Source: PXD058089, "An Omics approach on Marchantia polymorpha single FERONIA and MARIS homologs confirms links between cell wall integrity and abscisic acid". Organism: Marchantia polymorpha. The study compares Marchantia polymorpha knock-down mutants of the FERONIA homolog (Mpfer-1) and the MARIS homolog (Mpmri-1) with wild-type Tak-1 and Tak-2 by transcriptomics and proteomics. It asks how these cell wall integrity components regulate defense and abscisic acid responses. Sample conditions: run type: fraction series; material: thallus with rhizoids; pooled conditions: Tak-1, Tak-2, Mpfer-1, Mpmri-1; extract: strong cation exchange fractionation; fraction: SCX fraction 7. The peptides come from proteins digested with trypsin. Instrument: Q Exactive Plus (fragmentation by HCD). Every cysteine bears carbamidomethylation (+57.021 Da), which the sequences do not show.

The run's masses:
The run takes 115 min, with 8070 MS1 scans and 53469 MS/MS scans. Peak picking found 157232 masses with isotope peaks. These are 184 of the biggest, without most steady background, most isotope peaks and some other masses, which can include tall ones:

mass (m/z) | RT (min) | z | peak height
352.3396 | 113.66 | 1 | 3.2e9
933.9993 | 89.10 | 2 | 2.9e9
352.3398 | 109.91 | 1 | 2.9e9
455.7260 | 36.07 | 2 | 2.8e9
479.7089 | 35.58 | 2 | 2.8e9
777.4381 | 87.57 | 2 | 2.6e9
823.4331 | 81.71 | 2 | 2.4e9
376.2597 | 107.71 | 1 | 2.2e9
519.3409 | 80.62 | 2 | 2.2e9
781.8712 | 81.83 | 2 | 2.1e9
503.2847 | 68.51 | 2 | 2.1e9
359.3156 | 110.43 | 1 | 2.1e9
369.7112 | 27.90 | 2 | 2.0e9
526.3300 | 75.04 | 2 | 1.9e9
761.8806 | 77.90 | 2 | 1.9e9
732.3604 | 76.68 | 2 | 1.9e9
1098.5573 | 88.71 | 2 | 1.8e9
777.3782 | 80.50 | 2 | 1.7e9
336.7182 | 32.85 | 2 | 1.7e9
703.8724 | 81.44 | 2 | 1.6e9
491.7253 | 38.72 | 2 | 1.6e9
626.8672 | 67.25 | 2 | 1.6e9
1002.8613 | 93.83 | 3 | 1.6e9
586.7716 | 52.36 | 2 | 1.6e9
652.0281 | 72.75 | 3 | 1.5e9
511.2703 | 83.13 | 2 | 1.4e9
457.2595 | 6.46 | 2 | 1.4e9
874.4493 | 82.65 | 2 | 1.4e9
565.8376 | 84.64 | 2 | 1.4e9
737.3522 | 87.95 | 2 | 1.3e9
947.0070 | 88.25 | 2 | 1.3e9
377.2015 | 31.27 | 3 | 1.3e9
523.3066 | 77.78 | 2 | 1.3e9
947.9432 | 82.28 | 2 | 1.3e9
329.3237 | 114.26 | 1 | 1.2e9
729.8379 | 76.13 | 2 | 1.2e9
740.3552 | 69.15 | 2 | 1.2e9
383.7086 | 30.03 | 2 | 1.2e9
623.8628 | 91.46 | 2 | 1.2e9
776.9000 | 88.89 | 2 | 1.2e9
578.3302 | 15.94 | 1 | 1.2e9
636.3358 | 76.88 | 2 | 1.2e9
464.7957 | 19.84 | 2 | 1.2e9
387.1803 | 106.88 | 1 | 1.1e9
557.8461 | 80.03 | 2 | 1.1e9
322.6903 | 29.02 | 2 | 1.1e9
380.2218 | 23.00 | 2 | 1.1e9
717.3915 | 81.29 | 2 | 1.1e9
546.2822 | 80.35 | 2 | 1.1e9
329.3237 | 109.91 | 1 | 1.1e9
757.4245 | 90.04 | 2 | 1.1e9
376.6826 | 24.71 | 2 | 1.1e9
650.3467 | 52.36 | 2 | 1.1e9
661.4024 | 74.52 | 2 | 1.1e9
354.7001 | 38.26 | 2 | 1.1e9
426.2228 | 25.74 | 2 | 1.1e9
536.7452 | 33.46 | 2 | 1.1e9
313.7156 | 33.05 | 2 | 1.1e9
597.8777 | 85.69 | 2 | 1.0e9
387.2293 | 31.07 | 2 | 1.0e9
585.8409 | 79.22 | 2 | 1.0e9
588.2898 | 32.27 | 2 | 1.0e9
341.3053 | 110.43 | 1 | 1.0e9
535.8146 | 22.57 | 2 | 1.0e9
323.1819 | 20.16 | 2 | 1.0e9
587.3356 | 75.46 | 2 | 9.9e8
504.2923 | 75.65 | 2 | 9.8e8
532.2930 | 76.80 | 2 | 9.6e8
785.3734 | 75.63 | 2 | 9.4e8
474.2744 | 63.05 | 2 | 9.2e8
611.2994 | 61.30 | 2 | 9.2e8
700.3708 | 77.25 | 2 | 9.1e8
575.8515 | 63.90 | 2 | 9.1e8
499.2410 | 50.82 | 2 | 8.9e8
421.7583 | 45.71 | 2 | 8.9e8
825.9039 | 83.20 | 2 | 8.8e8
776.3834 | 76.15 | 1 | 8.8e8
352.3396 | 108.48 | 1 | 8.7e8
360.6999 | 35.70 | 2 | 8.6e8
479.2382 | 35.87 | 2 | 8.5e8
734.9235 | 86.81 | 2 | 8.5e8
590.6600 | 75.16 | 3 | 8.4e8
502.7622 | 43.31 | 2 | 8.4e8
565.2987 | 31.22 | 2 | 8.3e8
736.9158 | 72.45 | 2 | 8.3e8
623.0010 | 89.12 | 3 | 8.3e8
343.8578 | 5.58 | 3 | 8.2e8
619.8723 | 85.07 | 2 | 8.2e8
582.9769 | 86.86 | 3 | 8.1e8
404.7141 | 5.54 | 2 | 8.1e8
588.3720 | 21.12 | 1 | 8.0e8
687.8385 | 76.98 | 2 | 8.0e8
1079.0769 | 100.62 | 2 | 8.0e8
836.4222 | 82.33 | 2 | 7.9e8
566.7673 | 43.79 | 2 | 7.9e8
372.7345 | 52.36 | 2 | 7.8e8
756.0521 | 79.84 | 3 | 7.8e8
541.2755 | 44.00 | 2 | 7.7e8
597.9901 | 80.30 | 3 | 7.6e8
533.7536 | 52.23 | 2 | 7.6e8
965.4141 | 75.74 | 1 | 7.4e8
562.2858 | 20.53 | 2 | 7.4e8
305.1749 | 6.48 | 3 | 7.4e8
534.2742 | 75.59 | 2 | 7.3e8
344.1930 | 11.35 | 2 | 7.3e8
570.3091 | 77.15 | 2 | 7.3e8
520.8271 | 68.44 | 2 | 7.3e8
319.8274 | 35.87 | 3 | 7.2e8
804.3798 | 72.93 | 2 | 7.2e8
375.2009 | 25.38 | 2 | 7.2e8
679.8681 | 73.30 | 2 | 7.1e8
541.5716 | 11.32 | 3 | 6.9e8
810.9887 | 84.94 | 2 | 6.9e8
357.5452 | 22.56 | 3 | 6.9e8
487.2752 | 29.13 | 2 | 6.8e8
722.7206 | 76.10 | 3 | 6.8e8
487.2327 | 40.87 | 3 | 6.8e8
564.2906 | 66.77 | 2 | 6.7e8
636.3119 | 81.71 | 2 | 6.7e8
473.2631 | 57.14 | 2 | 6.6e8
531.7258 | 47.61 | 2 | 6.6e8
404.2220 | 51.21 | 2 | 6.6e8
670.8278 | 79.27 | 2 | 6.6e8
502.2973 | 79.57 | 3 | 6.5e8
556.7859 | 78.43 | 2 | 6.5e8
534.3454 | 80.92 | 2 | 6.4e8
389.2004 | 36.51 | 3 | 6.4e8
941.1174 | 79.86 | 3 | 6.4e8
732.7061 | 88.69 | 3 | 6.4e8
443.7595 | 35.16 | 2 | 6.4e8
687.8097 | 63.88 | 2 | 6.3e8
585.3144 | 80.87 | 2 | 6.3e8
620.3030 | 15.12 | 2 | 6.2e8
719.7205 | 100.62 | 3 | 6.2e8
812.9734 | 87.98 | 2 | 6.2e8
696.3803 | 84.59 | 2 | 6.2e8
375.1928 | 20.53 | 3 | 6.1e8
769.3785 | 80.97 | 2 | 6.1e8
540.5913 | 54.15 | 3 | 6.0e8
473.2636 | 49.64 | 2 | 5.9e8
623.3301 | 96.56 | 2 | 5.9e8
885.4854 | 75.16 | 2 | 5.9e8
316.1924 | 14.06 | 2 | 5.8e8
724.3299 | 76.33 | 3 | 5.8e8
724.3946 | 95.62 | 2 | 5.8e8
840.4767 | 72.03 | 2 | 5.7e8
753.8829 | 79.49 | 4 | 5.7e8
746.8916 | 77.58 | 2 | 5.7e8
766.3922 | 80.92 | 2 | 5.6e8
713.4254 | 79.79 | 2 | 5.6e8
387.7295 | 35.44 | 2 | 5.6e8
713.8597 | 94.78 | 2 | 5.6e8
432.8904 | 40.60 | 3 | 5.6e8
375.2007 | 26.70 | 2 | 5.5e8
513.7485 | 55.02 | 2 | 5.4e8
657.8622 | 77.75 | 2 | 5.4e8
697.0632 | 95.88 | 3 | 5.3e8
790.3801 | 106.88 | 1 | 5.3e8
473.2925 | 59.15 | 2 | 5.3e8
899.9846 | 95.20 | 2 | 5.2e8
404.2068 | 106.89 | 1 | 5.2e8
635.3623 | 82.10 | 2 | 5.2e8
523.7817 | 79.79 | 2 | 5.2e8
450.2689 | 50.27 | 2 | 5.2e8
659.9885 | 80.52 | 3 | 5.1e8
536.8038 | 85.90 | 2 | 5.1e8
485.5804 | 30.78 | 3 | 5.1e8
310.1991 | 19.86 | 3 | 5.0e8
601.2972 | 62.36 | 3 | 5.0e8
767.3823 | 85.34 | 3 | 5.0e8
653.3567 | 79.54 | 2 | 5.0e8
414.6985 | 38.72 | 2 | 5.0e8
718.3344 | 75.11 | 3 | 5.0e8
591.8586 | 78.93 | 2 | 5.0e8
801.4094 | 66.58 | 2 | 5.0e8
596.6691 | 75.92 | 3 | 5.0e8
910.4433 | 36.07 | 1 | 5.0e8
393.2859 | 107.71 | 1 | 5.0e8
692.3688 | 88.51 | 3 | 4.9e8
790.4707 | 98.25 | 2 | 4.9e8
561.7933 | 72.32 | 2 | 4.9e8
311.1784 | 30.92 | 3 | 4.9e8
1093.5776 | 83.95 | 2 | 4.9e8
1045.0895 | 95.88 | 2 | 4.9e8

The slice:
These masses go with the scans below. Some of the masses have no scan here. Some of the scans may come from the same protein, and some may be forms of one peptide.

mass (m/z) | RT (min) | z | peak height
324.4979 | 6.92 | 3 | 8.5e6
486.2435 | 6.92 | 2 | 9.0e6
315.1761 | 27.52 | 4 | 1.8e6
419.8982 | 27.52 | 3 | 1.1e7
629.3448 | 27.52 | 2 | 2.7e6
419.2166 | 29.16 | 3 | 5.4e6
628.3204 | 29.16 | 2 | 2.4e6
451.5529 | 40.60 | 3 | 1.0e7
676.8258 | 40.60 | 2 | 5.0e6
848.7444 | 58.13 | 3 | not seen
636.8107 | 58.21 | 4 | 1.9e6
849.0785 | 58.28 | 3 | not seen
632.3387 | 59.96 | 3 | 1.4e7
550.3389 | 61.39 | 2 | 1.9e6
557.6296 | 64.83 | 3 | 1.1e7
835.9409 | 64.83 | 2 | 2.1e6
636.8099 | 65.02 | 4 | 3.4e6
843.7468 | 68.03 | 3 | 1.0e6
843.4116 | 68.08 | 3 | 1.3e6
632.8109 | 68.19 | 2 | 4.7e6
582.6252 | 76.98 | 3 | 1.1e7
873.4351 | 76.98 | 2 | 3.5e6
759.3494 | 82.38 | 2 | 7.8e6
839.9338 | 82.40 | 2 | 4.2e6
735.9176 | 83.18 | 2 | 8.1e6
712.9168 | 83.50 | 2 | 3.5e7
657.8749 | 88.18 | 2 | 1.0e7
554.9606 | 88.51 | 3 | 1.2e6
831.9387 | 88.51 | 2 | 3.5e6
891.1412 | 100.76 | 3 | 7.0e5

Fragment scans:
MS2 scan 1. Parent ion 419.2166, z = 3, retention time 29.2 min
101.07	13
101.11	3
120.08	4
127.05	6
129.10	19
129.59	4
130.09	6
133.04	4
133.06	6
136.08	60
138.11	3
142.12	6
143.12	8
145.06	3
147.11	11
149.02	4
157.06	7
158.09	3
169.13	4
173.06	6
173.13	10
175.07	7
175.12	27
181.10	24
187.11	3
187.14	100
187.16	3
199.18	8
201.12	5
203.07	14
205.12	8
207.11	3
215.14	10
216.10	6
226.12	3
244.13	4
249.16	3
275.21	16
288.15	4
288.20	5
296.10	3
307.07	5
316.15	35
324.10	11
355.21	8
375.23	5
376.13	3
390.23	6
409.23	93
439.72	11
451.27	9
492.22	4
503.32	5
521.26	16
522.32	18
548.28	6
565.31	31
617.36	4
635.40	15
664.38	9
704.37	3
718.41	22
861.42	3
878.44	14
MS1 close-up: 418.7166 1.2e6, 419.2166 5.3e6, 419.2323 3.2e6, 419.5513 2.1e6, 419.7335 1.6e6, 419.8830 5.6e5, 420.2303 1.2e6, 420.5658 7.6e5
Fragment assignments: 147.11: y1 +K; 275.21: y2 +K; 138.11: y2(2+); 390.23: y3 +D; 503.32: y4 +I; 617.36: y5 +N; 718.41: y6 +T; 878.44: y7 +C; 439.72: y7(2+); 521.26: y8(2+) +Y; 215.14: b2 +TI; 129.10: y1-H2O; 130.09: y1-NH3; 129.59: y2-NH3(2+); 187.11: y3-NH3(2+); 861.42: y7-NH3; 187.14: a2; 376.13: int CTN; 101.11: immonium K; 133.04: immonium C(cam); 136.08: immonium Y
ID: TIYCTNIDKK 99%
Likely interfering peptide: SDLLPHR (2+), giving 175.12: y1; 203.07: b2; 316.15: b3; 409.23: y3; 522.32: y4; 635.40: y5

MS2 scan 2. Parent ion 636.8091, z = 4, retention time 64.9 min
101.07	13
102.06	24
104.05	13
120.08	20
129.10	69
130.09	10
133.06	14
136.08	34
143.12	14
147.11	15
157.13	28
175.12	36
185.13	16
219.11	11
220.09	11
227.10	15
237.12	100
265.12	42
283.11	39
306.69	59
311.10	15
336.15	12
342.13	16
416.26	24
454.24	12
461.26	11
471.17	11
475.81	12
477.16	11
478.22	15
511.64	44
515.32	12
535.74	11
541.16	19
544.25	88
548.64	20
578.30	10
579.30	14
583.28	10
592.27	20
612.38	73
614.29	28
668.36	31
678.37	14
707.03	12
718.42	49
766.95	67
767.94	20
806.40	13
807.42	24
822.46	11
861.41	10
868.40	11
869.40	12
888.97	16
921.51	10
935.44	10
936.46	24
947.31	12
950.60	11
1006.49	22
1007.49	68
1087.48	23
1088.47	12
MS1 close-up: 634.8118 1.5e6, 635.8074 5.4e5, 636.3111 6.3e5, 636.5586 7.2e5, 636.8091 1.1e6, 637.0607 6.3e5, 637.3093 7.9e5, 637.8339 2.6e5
Fragment assignments: 175.12: y1 +R; 416.26: y4 +AAV; 515.32: y5 +V; 612.38: y6 +P; 306.69: y6(2+); 950.60: y9 +PLK; 475.81: y9(2+); 718.42: y13(2+); 766.95: y14(2+) +P; 511.64: y14(3+); 888.97: y16(2+) +DE; 668.36: y18(3+) +PE; 311.10: b2 +M[+15.9949]Y; 541.16: b4 +DD; 822.46: y15-H2O(2+); 477.16: b4-CH4SO; 283.11: a2; 342.13: int DPE; 471.17: int PEDE; 583.28: int PPMKE; 102.06: immonium E; 104.05: immonium M; 136.08: immonium Y
ID: M[+15.9949]YDDPEDEPPMKEPLKPVAAVR with an M+1 precursor 90%

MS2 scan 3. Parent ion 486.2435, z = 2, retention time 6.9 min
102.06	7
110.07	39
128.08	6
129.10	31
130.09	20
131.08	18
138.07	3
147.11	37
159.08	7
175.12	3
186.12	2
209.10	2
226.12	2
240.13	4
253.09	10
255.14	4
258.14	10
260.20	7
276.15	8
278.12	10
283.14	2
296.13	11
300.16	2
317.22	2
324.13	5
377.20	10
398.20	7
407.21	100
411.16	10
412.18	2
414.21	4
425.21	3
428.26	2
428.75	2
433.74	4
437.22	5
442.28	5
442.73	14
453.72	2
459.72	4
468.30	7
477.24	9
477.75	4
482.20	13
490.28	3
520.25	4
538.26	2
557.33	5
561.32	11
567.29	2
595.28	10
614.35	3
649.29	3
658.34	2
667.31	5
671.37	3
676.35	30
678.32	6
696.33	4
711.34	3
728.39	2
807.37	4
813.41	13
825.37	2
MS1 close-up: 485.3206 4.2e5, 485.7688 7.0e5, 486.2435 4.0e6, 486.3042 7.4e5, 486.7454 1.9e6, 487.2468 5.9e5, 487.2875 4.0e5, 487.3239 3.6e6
Fragment assignments: 147.11: y1 +K; 276.15: y2 +E; 377.20: y3 +T; 490.28: y4 +L; 561.32: y5 +A; 676.35: y6 +D; 813.41: y7 +H; 407.21: y7(2+); 442.73: y8(2+) +A; 159.08: b2 +SA; 296.13: b3 +H; 411.16: b4 +D; 482.20: b5 +A; 595.28: b6 +L; 696.33: b7 +T; 825.37: b8 +E; 129.10: y1-H2O; 130.09: y1-NH3; 258.14: y2-H2O; 658.34: y6-H2O; 398.20: y7-H2O(2+); 278.12: b3-H2O; 678.32: b7-H2O; 807.37: b8-H2O; 131.08: a2; 567.29: a6; 477.24: parent-H2O(2+); 209.10: int AH; 253.09: int HD; 300.16: int DAL; 324.13: int AHD; 437.22: int HDAL; 102.06: immonium E; 110.07: immonium H
ID: SAHDALTEK 99%

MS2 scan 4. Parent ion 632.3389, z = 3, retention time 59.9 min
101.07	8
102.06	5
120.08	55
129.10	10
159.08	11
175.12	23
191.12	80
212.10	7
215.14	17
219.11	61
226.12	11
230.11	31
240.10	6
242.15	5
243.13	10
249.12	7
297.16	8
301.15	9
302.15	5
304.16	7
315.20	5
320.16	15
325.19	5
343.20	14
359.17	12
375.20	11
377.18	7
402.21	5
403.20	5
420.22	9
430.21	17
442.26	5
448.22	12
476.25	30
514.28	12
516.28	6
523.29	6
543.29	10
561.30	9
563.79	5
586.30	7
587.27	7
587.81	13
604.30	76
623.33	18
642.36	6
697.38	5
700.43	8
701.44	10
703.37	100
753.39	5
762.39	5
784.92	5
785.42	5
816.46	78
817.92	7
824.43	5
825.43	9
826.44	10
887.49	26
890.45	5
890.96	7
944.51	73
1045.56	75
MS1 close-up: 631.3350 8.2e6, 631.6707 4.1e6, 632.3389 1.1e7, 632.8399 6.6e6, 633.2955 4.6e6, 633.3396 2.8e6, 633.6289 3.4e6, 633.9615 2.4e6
Fragment assignments: 175.12: y1 +R; 304.16: y2 +E; 375.20: y3 +A; 476.25: y4 +T; 604.30: y5 +Q; 816.46: y7 +LV; 887.49: y8 +A; 944.51: y9 +G; 1045.56: y10 +T; 703.37: b7; 586.30: y5-H2O; 587.27: y5-NH3; 514.28: y10-H2O(2+); 623.33: y12-H2O(2+); 240.10: b3-H2O; 587.81: b12-H2O(2+); 102.06: a1; 159.08: a2; 230.11: a3; 191.12: int AF-CO; 219.11: int AF; 242.15: int GAL; 249.12: int FT; 301.15: int QTA; 302.15: int AFT-H2O; 320.16: int AFT; 343.20: int TGAL; 377.18: int AFTG; 442.26: int LVQT; 101.07: immonium Q; 120.08: immonium F
ID: EGAFVKAFTGALVQTAER 99%

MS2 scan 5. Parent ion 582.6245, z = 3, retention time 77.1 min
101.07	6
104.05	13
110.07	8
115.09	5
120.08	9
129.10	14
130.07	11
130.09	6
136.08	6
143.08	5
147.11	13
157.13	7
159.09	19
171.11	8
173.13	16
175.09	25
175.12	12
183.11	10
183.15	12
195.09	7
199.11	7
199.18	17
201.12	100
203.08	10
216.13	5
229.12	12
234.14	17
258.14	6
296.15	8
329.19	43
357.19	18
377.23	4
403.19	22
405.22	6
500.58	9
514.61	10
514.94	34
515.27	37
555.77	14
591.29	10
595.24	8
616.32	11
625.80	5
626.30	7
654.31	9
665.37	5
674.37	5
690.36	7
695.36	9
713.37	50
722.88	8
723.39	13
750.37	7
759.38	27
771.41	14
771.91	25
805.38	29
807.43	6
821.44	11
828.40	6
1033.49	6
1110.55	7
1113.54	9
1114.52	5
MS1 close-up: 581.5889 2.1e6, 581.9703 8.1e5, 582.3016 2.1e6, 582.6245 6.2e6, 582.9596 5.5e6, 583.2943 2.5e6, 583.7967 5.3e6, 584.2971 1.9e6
Fragment assignments: 175.12: y1 +R; 329.19: y3 +PG; 515.27: y4 +W; 258.14: y4(2+); 616.32: y5 +T; 713.37: y6 +P; 357.19: y6(2+); 828.40: y7 +D; 1113.54: y10 +GEV; 625.80: y11(2+) +H; 654.31: y12(2+) +G; 759.38: y14(2+) +PI; 229.12: b2 +DL; 690.36: b7; 1033.49: b10 +EVD; 695.36: y6-H2O; 750.37: y14-H2O(2+); 201.12: a2; 171.11: int IG; 195.09: int GH; 199.11: int PT; 405.22: int PIGH; 591.29: int PIGHGE; 110.07: immonium H; 159.09: immonium W
ID: DLPIGHGEVDPTWPGR 99%

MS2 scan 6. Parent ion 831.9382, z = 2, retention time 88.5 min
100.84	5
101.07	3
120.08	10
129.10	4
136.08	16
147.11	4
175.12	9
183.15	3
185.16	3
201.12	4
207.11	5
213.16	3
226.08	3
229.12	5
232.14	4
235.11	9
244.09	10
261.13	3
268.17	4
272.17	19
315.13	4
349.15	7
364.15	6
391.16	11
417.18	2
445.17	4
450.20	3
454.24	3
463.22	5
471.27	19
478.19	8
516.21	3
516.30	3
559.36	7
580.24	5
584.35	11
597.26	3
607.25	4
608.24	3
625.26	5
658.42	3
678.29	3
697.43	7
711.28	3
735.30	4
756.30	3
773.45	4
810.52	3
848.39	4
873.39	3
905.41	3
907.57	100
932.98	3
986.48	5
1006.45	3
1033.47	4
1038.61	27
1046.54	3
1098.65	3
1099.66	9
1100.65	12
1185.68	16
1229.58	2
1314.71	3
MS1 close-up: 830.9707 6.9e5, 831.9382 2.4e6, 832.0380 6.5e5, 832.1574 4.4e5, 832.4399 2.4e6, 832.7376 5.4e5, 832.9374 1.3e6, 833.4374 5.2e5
Fragment assignments: 175.12: y1 +R; 471.27: y4 +PQA; 584.35: y5 +L; 697.43: y6 +I; 810.52: y7 +I; 907.57: y8 +P; 1038.61: y9 +M; 1185.68: y10 +F; 1314.71: y11 +E; 235.11: b2 +YA; 349.15: b3 +N; 478.19: b4 +E; 625.26: b5 +F; 756.30: b6 +M; 454.24: y4-NH3; 607.25: b5-H2O; 207.11: a2; 450.20: a4; 226.08: int NE-H2O; 244.09: int NE; 315.13: int ANE; 391.16: int NEF; 101.07: immonium Q; 120.08: immonium F; 136.08: immonium Y
ID: YANEFMPIILPQAR 99%

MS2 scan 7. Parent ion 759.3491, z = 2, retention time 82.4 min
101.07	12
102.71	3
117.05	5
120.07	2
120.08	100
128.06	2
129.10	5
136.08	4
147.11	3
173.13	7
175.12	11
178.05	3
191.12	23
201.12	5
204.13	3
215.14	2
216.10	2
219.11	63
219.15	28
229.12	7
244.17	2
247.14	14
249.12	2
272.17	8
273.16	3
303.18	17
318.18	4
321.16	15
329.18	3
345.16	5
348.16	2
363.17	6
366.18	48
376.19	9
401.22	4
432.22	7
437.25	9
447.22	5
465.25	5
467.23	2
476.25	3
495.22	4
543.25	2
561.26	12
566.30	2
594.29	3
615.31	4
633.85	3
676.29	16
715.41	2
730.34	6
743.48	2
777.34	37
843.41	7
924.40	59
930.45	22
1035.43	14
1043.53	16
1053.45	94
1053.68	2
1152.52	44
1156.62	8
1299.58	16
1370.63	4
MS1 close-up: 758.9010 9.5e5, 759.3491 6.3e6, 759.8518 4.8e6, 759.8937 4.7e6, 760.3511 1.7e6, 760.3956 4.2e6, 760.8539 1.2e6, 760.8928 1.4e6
Fragment assignments: 175.12: y1 +R; 303.18: y3 +GA; 432.22: y4 +E; 561.26: y5 +E; 676.29: y6 +D; 777.34: y7 +T; 924.40: y8 +F; 1053.45: y9 +E; 1152.52: y10 +V; 1299.58: y11 +F; 1370.63: y12 +A; 219.11: b2 +FA; 366.18: b3 +F; 465.25: b4 +V; 594.29: b5 +E; 543.25: y5-H2O; 1035.43: y9-H2O; 191.12: a2; 437.25: a4; 566.30: a5; 201.12: int VE-CO; 219.15: int FV-CO; 229.12: int VE; 247.14: int FV; 249.12: int FT; 318.18: int AFV; 376.19: int FVE; 447.22: int AFVE; 120.08: immonium F
ID: FAFVEFTDEEGAR 99%
Likely interfering peptide: FSQLLSLDVDEPR (2+), giving 272.17: y2; 363.17: b3; 401.22: y3; 476.25: b4; 615.31: y5; 730.34: y6; 930.45: y8; 1043.53: y9; 1156.62: y10

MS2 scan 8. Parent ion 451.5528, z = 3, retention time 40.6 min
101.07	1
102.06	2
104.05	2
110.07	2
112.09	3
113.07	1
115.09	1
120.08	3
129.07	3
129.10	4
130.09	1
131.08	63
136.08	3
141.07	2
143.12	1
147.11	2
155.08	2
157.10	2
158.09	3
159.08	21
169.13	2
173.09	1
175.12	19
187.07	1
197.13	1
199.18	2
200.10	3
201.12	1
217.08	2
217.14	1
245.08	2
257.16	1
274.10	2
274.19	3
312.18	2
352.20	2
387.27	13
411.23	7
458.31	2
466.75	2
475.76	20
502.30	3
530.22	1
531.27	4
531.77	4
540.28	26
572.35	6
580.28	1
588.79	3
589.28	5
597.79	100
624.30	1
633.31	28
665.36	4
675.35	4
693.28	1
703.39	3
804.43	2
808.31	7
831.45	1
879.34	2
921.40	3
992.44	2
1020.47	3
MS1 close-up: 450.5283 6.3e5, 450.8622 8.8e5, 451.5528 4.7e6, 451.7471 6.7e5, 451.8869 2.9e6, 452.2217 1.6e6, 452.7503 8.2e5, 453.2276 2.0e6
Fragment assignments: 175.12: y1 +R; 274.19: y2 +V; 387.27: y3 +L; 502.30: y4 +D; 665.36: y5 +Y; 411.23: y6(2+) +R; 475.76: y7(2+) +E; 540.28: y8(2+) +E; 597.79: y9(2+) +D; 633.31: y10(2+) +A; 159.08: b2 +SA; 274.10: b3 +D; 158.09: y1-NH3; 257.16: y2-NH3; 804.43: y6-NH3; 466.75: y7-H2O(2+); 531.27: y8-H2O(2+); 588.79: y9-H2O(2+); 589.28: y9-NH3(2+); 624.30: y10-H2O(2+); 141.07: b2-H2O; 131.08: a2; 187.07: int AD; 217.08: int DE-CO; 245.08: int DE; 530.22: int DEER; 102.06: immonium E; 112.09: immonium R-NH3; 136.08: immonium Y; 531.77: y8-H2O(2+)+i
ID: SADEERYDLVR 99%

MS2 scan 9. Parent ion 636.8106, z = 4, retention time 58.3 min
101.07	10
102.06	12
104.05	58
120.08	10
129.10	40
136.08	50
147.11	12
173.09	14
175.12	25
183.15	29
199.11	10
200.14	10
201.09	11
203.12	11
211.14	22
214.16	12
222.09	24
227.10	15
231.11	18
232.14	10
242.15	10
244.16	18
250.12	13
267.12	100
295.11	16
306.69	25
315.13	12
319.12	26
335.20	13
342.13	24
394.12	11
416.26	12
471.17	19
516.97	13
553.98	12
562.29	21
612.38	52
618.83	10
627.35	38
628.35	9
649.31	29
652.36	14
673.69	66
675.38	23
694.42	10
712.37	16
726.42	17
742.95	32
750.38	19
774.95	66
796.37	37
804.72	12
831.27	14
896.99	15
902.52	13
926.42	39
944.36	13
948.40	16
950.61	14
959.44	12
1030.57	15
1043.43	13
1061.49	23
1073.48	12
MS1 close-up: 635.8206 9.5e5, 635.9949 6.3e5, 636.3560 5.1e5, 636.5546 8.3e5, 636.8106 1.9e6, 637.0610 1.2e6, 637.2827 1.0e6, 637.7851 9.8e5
Fragment assignments: 175.12: y1 +R; 416.26: y4 +AAV; 612.38: y6 +PV; 306.69: y6(2+); 950.61: y9 +PLK; 726.42: y13(2+); 774.95: y14(2+) +P; 516.97: y14(3+); 896.99: y16(2+) +DE; 673.69: y18(3+) +PE; 750.38: y20(3+) +DD; 804.72: y21(3+) +Y; 295.11: b2 +MY; 694.42: y13-CH4SO(2+); 742.95: y14-CH4SO(2+); 267.12: a2; 183.15: int PL-CO; 199.11: int PE-CO; 211.14: int PL; 227.10: int PE; 242.15: int VAA; 342.13: int DPE; 394.12: int YDD; 471.17: int PEDE; 712.37: int PM[+15.9949]KEPL; 102.06: immonium E; 104.05: immonium M; 136.08: immonium Y
ID: MYDDPEDEPPM[+15.9949]KEPLKPVAAVR with an M+1 precursor 85%; else none of these 15%

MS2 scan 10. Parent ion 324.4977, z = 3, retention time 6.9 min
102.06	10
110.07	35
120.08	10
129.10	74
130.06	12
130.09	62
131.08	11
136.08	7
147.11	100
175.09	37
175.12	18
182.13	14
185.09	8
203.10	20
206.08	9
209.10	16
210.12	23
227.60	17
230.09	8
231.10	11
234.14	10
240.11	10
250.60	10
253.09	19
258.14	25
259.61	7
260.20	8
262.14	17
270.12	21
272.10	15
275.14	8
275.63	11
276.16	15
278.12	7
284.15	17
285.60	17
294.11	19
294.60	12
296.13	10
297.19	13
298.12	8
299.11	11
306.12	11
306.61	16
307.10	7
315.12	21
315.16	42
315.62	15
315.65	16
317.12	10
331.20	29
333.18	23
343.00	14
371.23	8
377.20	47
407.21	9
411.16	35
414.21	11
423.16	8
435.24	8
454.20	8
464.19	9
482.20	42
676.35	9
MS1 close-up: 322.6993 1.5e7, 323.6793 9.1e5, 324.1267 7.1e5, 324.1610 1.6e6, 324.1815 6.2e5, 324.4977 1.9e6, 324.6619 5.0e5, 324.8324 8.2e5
Same neutral mass as scan 3, in a different charge state and at about the same time. The peaks in common include that scan's b3, b4, b5, y1, y2, y3, y6 and y7(2+).
Fragment assignments: 147.11: y1 +K; 276.16: y2 +E; 377.20: y3 +T; 676.35: y6 +DAL; 407.21: y7(2+) +H; 296.13: b3 +SAH; 411.16: b4 +D; 206.08: b4(2+); 482.20: b5 +A; 129.10: y1-H2O; 130.09: y1-NH3; 258.14: y2-H2O; 278.12: b3-H2O; 464.19: b5-H2O; 131.08: a2; 454.20: a5; 102.06: immonium E; 110.07: immonium H
ID: SAHDALTEK 99%

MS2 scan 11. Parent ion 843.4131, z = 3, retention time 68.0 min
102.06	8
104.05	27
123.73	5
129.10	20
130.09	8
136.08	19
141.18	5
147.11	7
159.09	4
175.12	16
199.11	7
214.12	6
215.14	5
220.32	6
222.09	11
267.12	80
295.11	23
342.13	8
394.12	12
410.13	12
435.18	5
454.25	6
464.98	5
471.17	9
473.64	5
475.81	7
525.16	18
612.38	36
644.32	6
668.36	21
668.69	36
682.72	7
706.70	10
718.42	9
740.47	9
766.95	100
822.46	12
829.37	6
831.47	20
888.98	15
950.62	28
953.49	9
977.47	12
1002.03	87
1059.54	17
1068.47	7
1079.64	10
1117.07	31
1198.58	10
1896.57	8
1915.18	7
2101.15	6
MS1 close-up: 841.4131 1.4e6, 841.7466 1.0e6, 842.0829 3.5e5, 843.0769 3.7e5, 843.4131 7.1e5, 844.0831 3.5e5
Fragment assignments: 175.12: y1 +R; 612.38: y6; 740.47: y7 +K; 950.62: y9 +PL; 475.81: y9(2+); 1079.64: y10 +E; 718.42: y13(2+) +PMK; 766.95: y14(2+) +P; 831.47: y15(2+) +E; 888.98: y16(2+) +D; 953.49: y17(2+) +E; 1002.03: y18(2+) +P; 1059.54: y19(2+) +D; 706.70: y19(3+); 1117.07: y20(2+) +D; 1198.58: y21(2+) +Y; 295.11: b2 +MY; 410.13: b3 +D; 525.16: b4 +D; 822.46: y15-H2O(2+); 267.12: a2; 342.13: int DPE; 394.12: int YDD; 471.17: int PEDE; 102.06: immonium E; 104.05: immonium M; 136.08: immonium Y
ID: MYDDPEDEPPMKEPLKPVAAVR with an M+1 precursor 99%

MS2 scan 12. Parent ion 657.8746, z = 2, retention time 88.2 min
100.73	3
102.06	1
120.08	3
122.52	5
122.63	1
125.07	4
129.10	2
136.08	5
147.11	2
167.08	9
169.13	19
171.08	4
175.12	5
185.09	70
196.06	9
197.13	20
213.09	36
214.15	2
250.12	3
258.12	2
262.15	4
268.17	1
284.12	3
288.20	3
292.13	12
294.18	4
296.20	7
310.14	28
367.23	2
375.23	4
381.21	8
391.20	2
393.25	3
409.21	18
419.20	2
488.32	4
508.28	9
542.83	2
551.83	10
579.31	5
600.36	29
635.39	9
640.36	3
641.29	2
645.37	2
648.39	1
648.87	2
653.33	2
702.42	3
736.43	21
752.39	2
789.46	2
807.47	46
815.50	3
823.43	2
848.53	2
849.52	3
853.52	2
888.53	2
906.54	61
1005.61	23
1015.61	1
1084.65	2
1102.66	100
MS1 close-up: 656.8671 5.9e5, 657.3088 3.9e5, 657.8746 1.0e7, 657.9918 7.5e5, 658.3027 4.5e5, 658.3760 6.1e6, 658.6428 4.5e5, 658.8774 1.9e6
Fragment assignments: 175.12: y1 +R; 262.15: y2 +S; 375.23: y3 +I; 488.32: y4 +L; 635.39: y5 +F; 736.43: y6 +T; 807.47: y7 +A; 906.54: y8 +V; 1005.61: y9 +V; 1102.66: y10 +P; 551.83: y10(2+); 600.36: y11(2+) +P; 213.09: b2 +DP; 310.14: b3 +P; 409.21: b4 +V; 508.28: b5 +V; 579.31: b6 +A; 789.46: y7-H2O; 888.53: y8-H2O; 1084.65: y10-H2O; 542.83: y10-H2O(2+); 292.13: b3-H2O; 391.20: b4-H2O; 185.09: a2; 381.21: a4; 648.87: parent-H2O(2+); 169.13: int PV-CO; 197.13: int PV; 294.18: int PPV; 296.20: int PVV; 367.23: int PVVA; 393.25: int PPVV; 120.08: immonium F
ID: DPPVVATFLISR 99%

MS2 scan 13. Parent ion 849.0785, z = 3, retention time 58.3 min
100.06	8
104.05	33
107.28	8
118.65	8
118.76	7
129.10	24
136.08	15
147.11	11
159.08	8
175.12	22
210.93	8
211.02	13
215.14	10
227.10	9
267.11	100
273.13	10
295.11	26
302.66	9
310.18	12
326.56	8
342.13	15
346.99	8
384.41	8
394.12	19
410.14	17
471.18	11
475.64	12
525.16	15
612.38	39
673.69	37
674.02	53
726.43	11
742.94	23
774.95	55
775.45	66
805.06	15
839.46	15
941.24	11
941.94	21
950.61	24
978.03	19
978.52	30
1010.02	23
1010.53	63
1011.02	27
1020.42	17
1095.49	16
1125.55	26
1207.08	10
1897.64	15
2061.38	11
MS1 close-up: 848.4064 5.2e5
Fragment assignments: 175.12: y1 +R; 612.38: y6; 950.61: y9 +PLK; 726.43: y13(2+); 774.95: y14(2+) +P; 839.46: y15(2+) +E; 1010.02: y18(2+) +PED; 295.11: b2 +MY; 410.14: b3 +D; 525.16: b4 +D; 978.03: y18-CH4SO(2+); 267.11: a2; 342.13: int DPE; 394.12: int YDD; 104.05: immonium M; 136.08: immonium Y; 775.45: y14(2+)+i; 978.52: y18-CH4SO(2+)+i
ID: MYDDPEDEPPM[+15.9949]KEPLKPVAAVR with an M+2 precursor 85%; else none of these 15%

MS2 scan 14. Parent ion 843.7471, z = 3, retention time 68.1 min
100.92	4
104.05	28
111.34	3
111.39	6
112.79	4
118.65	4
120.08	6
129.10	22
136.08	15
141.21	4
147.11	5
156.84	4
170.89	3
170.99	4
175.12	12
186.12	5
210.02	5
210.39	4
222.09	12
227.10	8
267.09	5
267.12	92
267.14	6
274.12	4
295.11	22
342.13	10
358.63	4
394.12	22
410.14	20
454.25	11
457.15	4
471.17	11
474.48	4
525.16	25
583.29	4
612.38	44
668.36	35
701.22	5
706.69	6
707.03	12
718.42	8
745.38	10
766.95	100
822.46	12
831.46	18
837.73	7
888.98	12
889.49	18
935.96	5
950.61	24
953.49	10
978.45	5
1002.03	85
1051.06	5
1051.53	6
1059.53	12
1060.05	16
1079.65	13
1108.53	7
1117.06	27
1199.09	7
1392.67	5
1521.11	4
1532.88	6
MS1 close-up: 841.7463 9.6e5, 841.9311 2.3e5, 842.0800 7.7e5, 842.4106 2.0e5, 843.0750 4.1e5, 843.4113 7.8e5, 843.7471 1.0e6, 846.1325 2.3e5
Fragment assignments: 175.12: y1 +R; 612.38: y6; 950.61: y9 +PLK; 1079.65: y10 +E; 718.42: y13(2+) +PMK; 1532.88: y14 +P; 766.95: y14(2+); 831.46: y15(2+) +E; 888.98: y16(2+) +D; 953.49: y17(2+) +E; 1002.03: y18(2+) +P; 1059.53: y19(2+) +D; 706.69: y19(3+); 1117.06: y20(2+) +D; 295.11: b2 +MY; 410.14: b3 +D; 525.16: b4 +D; 822.46: y15-H2O(2+); 1108.53: y20-NH3(2+); 267.12: a2; 227.10: int PE; 342.13: int DPE; 394.12: int YDD; 454.25: int PPMK; 471.17: int PEDE; 583.29: int PPMKE; 104.05: immonium M; 136.08: immonium Y; 707.03: y19(3+)+i; 889.49: y16(2+)+i
ID: MYDDPEDEPPMKEPLKPVAAVR with an M+2 precursor 99%

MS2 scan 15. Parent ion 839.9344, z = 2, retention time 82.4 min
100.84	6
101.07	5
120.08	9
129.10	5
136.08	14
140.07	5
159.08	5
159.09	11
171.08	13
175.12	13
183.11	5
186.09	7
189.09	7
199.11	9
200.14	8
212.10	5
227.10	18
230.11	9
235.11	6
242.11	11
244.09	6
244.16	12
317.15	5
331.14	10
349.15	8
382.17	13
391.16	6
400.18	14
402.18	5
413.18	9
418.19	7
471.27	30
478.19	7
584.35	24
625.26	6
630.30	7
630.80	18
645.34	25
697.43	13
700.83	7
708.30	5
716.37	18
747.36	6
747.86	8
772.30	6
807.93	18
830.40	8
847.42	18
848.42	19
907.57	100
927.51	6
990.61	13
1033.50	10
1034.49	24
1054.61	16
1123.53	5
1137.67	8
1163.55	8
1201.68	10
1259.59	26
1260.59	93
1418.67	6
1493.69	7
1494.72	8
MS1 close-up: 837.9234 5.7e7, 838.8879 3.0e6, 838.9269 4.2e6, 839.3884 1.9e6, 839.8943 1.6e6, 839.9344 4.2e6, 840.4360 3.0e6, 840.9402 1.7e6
Relative to scan 6, this peptide measures about 15.99 Da heavier. Shared peaks include that scan's b3, b4, b5, y1, y4, y5, y6 and y8. Shifted by that mass: scan 6's b6 to 772.30, y9 to 1054.61, y10 to 1201.68.
Fragment assignments: 175.12: y1 +R; 471.27: y4 +PQA; 584.35: y5 +L; 697.43: y6 +I; 907.57: y8 +PI; 1054.61: y9 +M[+15.9949]; 1201.68: y10 +F; 235.11: b2 +YA; 349.15: b3 +N; 478.19: b4 +E; 625.26: b5 +F; 772.30: b6 +M[+15.9949]; 990.61: y9-CH4SO; 1137.67: y10-CH4SO; 331.14: b3-H2O; 708.30: b6-CH4SO; 807.93: parent-CH4SO(2+); 391.16: int NEF; 101.07: immonium Q; 120.08: immonium F; 136.08: immonium Y
ID: YANEFM[+15.9949]PIILPQAR 99%

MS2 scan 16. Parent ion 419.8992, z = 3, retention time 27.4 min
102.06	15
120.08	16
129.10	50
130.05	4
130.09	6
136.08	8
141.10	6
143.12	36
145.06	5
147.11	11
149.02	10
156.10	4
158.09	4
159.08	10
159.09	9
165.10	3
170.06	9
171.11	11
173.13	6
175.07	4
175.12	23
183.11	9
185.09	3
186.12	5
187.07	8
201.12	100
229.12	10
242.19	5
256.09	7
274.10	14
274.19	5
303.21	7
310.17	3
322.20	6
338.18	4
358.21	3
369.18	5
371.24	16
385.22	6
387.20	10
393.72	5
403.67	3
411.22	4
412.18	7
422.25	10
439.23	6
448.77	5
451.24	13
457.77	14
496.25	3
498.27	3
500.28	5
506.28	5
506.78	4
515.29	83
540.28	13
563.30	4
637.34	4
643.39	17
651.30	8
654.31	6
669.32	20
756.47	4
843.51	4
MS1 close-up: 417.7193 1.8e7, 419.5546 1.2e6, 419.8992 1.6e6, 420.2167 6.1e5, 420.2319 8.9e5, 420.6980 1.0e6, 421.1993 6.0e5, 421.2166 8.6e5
Fragment assignments: 147.11: y1 +K; 303.21: y2 +R; 515.29: y4 +PD; 643.39: y5 +K; 322.20: y5(2+); 756.47: y6 +I; 843.51: y7 +S; 422.25: y7(2+); 457.77: y8(2+) +A; 229.12: b2 +DL; 129.10: y1-H2O; 130.09: y1-NH3; 498.27: y4-NH3; 448.77: y8-H2O(2+); 506.28: y9-H2O(2+); 506.78: y9-NH3(2+); 201.12: a2; 256.09: int DAS-H2O; 274.10: int DAS
ID: DLDASIKPDRK 99%

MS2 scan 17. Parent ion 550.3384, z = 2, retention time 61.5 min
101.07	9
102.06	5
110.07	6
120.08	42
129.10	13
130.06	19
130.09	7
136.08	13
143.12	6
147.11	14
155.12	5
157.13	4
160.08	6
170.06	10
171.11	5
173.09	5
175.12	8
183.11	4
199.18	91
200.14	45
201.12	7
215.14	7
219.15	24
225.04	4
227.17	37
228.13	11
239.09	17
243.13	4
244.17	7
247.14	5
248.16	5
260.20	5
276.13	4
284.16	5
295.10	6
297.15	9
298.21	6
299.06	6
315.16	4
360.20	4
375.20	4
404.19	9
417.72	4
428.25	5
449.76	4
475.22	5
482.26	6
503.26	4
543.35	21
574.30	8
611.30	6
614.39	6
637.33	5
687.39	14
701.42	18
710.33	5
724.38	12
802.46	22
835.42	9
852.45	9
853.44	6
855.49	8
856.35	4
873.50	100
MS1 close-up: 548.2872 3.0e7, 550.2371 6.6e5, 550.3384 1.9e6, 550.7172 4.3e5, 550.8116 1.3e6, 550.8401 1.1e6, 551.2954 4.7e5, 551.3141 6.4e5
Fragment assignments: 147.11: y1 +K; 260.20: y2 +L; 543.35: y5 +PSV; 614.39: y6 +A; 701.42: y7 +S; 802.46: y8 +T; 873.50: y9 +A; 227.17: b2 +LI; 298.21: b3 +A; 129.10: y1-H2O; 130.09: y1-NH3; 855.49: y9-H2O; 428.25: y9-H2O(2+); 199.18: a2; 173.09: int AT; 284.16: int PSV
ID: LIATSAPSVLK 99%
Likely interfering peptide: NISVIAVCPK (2+), giving 228.13: b2; 244.17: y2; 315.16: b3; 404.19: y3; 503.26: y4; 574.30: y5; 687.39: y6

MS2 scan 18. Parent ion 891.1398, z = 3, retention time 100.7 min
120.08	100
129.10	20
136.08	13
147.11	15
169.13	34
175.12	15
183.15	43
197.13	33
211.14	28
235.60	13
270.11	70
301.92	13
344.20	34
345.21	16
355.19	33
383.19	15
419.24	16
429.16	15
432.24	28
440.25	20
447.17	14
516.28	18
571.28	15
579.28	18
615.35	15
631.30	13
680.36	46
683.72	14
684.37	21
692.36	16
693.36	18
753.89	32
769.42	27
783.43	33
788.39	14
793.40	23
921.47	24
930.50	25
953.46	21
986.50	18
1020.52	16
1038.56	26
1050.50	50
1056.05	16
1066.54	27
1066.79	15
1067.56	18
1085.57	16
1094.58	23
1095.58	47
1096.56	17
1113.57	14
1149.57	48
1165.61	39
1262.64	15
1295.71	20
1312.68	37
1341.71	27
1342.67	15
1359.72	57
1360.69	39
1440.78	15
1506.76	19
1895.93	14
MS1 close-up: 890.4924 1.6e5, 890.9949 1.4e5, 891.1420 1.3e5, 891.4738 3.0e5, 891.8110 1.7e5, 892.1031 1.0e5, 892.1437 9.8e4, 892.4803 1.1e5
Fragment assignments: 147.11: y1 +K; 345.21: y3 +PT; 432.24: y4 +S; 579.28: y5 +M[+15.9949]; 692.36: y6 +L; 793.40: y7 +T; 921.47: y8 +Q; 1050.50: y9 +E; 1149.57: y10 +V; 1262.64: y11 +I; 1359.72: y12 +P; 680.36: y12(2+); 1506.76: y13 +F; 753.89: y13(2+); 1096.56: y20(2+); 270.11: b3 +DGP; 383.19: b4 +L; 953.46: b10; 1066.54: b11 +L; 1165.61: b12 +V; 1312.68: b13 +F; 129.10: y1-H2O; 1085.57: y10-CH4SO; 1295.71: y12-CH4SO; 1341.71: y12-H2O; 1342.67: y12-NH3; 355.19: a4; 183.15: int PL-CO; 211.14: int PL; 344.20: int VFP; 516.28: int PSFAL; 571.28: int PAPSFA; 120.08: immonium F
ID: DGPLPAPSFALVFPIVEQTLM[+15.9949]SPTK 99%

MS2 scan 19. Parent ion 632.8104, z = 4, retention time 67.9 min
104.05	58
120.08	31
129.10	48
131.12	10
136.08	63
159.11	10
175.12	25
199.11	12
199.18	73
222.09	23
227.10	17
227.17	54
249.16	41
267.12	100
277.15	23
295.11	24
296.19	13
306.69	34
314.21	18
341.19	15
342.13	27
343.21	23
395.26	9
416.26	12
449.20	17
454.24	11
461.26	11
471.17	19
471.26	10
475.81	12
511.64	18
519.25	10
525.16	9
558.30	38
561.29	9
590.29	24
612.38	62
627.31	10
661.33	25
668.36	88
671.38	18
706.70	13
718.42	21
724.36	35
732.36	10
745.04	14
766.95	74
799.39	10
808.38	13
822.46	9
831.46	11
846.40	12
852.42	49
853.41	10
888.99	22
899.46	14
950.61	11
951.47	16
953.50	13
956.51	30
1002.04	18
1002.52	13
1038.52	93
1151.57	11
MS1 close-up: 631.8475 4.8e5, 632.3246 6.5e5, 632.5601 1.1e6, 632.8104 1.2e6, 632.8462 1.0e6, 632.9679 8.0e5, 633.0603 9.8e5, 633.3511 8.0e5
Fragment assignments: 175.12: y1 +R; 416.26: y4 +AAV; 612.38: y6 +PV; 306.69: y6(2+); 950.61: y9 +PLK; 475.81: y9(2+); 718.42: y13(2+); 766.95: y14(2+) +P; 511.64: y14(3+); 831.46: y15(2+) +E; 888.99: y16(2+) +D; 953.50: y17(2+) +E; 1002.04: y18(2+) +P; 668.36: y18(3+); 706.70: y19(3+) +D; 745.04: y20(3+) +D; 799.39: y21(3+) +Y; 295.11: b2 +MY; 525.16: b4 +DD; 822.46: y15-H2O(2+); 267.12: a2; 199.11: int PE-CO; 227.10: int PE; 342.13: int DPE; 454.24: int PPMK; 471.17: int PEDE; 104.05: immonium M; 136.08: immonium Y
ID: MYDDPEDEPPMKEPLKPVAAVR with an M+1 precursor 99%

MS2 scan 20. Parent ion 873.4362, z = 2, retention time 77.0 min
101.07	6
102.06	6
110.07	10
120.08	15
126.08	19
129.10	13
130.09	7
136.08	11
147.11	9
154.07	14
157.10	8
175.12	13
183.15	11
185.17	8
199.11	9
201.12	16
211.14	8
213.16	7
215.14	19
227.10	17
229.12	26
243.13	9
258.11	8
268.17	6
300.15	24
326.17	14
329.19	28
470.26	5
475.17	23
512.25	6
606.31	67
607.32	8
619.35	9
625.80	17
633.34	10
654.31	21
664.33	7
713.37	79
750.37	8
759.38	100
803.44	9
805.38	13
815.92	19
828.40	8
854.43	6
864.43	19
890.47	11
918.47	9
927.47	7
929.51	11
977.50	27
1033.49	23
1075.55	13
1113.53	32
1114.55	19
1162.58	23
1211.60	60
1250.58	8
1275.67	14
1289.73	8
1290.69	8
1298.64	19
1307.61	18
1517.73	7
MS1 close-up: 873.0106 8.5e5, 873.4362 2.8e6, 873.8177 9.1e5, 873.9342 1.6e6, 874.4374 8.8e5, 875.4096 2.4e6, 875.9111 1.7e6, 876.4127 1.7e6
The same neutral mass as scan 5, at another charge and at about the same time. Recurring here: that scan's y1, y3, y6, y7, y10, y11(2+), y12(2+) and y14(2+).
Fragment assignments: 175.12: y1 +R; 329.19: y3 +PG; 713.37: y6 +PTW; 828.40: y7 +D; 927.47: y8 +V; 1113.53: y10 +GE; 1250.58: y11 +H; 625.80: y11(2+); 1307.61: y12 +G; 654.31: y12(2+); 1517.73: y14 +PI; 759.38: y14(2+); 815.92: y15(2+) +L; 229.12: b2 +DL; 326.17: b3 +P; 633.34: b6 +IGH; 918.47: b9 +GEV; 1033.49: b10 +D; 750.37: y14-H2O(2+); 201.12: a2; 890.47: a9; 864.43: parent-H2O(2+); 183.15: int LP-CO; 199.11: int PT; 211.14: int LP; 268.17: int PIG; 102.06: immonium E; 110.07: immonium H
ID: DLPIGHGEVDPTWPGR 99%

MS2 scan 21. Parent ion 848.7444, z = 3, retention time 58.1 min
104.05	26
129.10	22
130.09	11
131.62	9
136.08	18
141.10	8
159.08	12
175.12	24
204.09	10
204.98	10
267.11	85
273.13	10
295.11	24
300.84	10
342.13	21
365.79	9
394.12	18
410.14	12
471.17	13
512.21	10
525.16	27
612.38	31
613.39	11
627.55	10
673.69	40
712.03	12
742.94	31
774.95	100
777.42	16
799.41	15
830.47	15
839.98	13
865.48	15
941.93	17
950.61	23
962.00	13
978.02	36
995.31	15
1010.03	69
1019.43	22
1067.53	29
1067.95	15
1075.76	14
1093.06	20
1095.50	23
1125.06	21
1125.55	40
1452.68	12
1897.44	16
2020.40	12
Fragment assignments: 175.12: y1 +R; 612.38: y6; 950.61: y9 +PLK; 774.95: y14(2+); 1010.03: y18(2+); 1067.53: y19(2+) +D; 712.03: y19(3+); 1125.06: y20(2+) +D; 295.11: b2 +MY; 410.14: b3 +D; 525.16: b4 +D; 995.31: b8; 742.94: y14-CH4SO(2+); 830.47: y15-H2O(2+); 1093.06: y20-CH4SO(2+); 267.11: a2; 342.13: int DPE; 394.12: int YDD; 471.17: int PEDE; 104.05: immonium M; 136.08: immonium Y
ID: MYDDPEDEPPM[+15.9949]KEPLKPVAAVR with an M+1 precursor 85%; else none of these 15%

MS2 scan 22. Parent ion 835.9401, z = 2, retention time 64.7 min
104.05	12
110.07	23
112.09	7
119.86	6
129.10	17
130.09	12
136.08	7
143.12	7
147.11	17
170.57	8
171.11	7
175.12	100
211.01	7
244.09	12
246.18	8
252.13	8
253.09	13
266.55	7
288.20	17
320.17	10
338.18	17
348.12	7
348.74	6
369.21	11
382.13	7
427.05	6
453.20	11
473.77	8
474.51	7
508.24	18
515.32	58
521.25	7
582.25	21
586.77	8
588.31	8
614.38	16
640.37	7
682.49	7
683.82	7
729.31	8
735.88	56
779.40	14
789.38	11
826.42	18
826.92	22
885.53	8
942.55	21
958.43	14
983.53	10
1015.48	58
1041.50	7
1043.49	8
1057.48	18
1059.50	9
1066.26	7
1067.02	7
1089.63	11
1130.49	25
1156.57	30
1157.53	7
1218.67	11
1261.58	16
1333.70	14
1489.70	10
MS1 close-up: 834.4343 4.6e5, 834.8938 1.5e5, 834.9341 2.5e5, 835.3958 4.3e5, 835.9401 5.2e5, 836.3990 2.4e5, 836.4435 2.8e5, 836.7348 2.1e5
Fragment assignments: 147.11: y1 +K; 246.18: y2 +V; 515.32: y5 +PTA; 614.38: y6 +V; 885.53: y9 +TAV; 942.55: y10 +G; 1089.63: y11 +F; 1218.67: y12 +E; 1333.70: y13 +D; 735.88: y14(2+) +H; 779.40: y15(2+) +S; 338.18: b3 +LSH; 453.20: b4 +D; 582.25: b5 +E; 729.31: b6 +F; 958.43: b9 +GTA; 1057.48: b10 +V; 1156.57: b11 +V; 129.10: y1-H2O; 130.09: y1-NH3; 320.17: b3-H2O; 826.92: parent-H2O(2+); 143.12: int AV-CO; 171.11: int AV; 253.09: int HD; 369.21: int VPTA; 382.13: int HDE; 110.07: immonium H
ID: LSHDEFGTAVVPTAVK 99%

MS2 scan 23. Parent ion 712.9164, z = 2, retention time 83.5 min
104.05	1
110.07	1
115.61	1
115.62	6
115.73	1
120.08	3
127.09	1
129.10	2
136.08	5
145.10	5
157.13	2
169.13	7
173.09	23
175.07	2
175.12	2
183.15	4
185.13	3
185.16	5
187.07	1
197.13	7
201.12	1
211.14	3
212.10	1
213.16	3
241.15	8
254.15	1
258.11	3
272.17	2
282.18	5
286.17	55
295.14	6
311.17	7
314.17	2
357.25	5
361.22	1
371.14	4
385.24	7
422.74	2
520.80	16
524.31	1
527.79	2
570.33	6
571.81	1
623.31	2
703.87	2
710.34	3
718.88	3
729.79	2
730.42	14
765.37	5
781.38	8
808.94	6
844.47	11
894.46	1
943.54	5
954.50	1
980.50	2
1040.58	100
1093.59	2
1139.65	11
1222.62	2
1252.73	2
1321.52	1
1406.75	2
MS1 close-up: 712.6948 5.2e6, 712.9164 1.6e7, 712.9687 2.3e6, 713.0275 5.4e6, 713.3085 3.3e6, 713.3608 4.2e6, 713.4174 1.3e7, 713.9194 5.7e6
Fragment assignments: 175.12: y1 +R; 272.17: y2 +P; 730.42: y6; 844.47: y7 +N; 422.74: y7(2+); 943.54: y8 +V; 520.80: y9(2+) +P; 1139.65: y10 +V; 570.33: y10(2+); 1252.73: y11 +I; 173.09: b2 +TA; 286.17: b3 +I; 385.24: b4 +V; 145.10: a2; 357.25: a4; 157.13: int AI-CO; 169.13: int VP-CO; 183.15: int LP-CO; 185.13: int AI; 185.16: int IV-CO; 197.13: int VP; 211.14: int LP; 212.10: int NP; 213.16: int IV; 311.17: int PVN; 120.08: immonium F
ID: TAIVPVNPTFLPR 99%
Likely interfering peptide: EGAMMPIAIELSKPEGSTFK (3+), giving 187.07: b2; 258.11: b3; 765.37: y7; 980.50: y9; 1093.59: y10; 1406.75: y13

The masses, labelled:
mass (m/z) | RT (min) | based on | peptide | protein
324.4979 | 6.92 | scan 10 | SAHDALTEK | TOG domain-containing protein (A0AAF6BR48)
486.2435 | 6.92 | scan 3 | SAHDALTEK | TOG domain-containing protein (A0AAF6BR48)
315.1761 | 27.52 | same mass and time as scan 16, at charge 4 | DLDASIKPDRK | TOG domain-containing protein (A0AAF6BR48)
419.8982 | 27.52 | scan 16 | DLDASIKPDRK | TOG domain-containing protein (A0AAF6BR48)
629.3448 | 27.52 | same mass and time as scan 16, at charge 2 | DLDASIKPDRK | TOG domain-containing protein (A0AAF6BR48)
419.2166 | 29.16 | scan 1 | TIYCTNIDKK | RRM domain-containing protein (A0AAF6B8T8)
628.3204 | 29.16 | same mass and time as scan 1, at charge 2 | TIYCTNIDKK | RRM domain-containing protein (A0AAF6B8T8)
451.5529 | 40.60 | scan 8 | SADEERYDLVR | TOG domain-containing protein (A0AAF6BR48)
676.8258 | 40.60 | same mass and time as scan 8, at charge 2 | SADEERYDLVR | TOG domain-containing protein (A0AAF6BR48)
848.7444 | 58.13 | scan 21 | MYDDPEDEPPM[+15.9949]KEPLKPVAAVR with an M+1 precursor | TOG domain-containing protein (A0AAF6BR48)
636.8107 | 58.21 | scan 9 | MYDDPEDEPPM[+15.9949]KEPLKPVAAVR with an M+1 precursor | TOG domain-containing protein (A0AAF6BR48)
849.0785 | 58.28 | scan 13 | MYDDPEDEPPM[+15.9949]KEPLKPVAAVR with an M+2 precursor | TOG domain-containing protein (A0AAF6BR48)
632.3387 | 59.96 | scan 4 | EGAFVKAFTGALVQTAER | TOG domain-containing protein (A0AAF6BR48)
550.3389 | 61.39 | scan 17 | LIATSAPSVLK | TOG domain-containing protein (A0AAF6BR48)
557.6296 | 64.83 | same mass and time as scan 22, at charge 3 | LSHDEFGTAVVPTAVK | TOG domain-containing protein (A0AAF6BR48)
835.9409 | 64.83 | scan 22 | LSHDEFGTAVVPTAVK | TOG domain-containing protein (A0AAF6BR48)
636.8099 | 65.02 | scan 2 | M[+15.9949]YDDPEDEPPMKEPLKPVAAVR with an M+1 precursor | TOG domain-containing protein (A0AAF6BR48)
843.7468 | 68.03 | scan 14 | MYDDPEDEPPMKEPLKPVAAVR with an M+2 precursor | TOG domain-containing protein (A0AAF6BR48)
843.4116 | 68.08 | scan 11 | MYDDPEDEPPMKEPLKPVAAVR with an M+1 precursor | TOG domain-containing protein (A0AAF6BR48)
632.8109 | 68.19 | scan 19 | MYDDPEDEPPMKEPLKPVAAVR with an M+1 precursor | TOG domain-containing protein (A0AAF6BR48)
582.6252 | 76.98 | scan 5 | DLPIGHGEVDPTWPGR | TOG domain-containing protein (A0AAF6BR48)
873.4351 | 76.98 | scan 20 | DLPIGHGEVDPTWPGR | TOG domain-containing protein (A0AAF6BR48)
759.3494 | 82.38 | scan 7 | FAFVEFTDEEGAR | RRM domain-containing protein (A0AAF6B8T8)
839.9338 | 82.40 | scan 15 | YANEFM[+15.9949]PIILPQAR | TOG domain-containing protein (A0AAF6BR48)
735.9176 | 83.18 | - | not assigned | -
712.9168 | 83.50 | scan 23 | TAIVPVNPTFLPR | RRM domain-containing protein (A0AAF6B8T8)
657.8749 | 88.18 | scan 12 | DPPVVATFLISR | TOG domain-containing protein (A0AAF6BR48)
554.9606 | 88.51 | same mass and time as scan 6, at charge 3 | YANEFMPIILPQAR | TOG domain-containing protein (A0AAF6BR48)
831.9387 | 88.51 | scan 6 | YANEFMPIILPQAR | TOG domain-containing protein (A0AAF6BR48)
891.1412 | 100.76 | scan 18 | DGPLPAPSFALVFPIVEQTLM[+15.9949]SPTK | TOG domain-containing protein (A0AAF6BR48)

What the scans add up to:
- Scans 1, 7 and 23: 3 peptides of RRM domain-containing protein (Mp_4g11450, A0AAF6B8T8). These scans cover residues 280-292, 314-326 and 337-346 of its 424 residues.
- Scans 2, 3, 4, 5, 6, 8, 9, 10, 11, 12, 13, 14, 15, 16, 17, 18, 19, 20, 21 and 22: 11 peptides of TOG domain-containing protein (Mp_6g12110, A0AAF6BR48). These scans cover residues 79-96, 242-257, 284-297, 746-754, 792-813, 940-961, 980-1004, 1185-1200, 1218-1229 and 1273-1283 of its 2631 residues.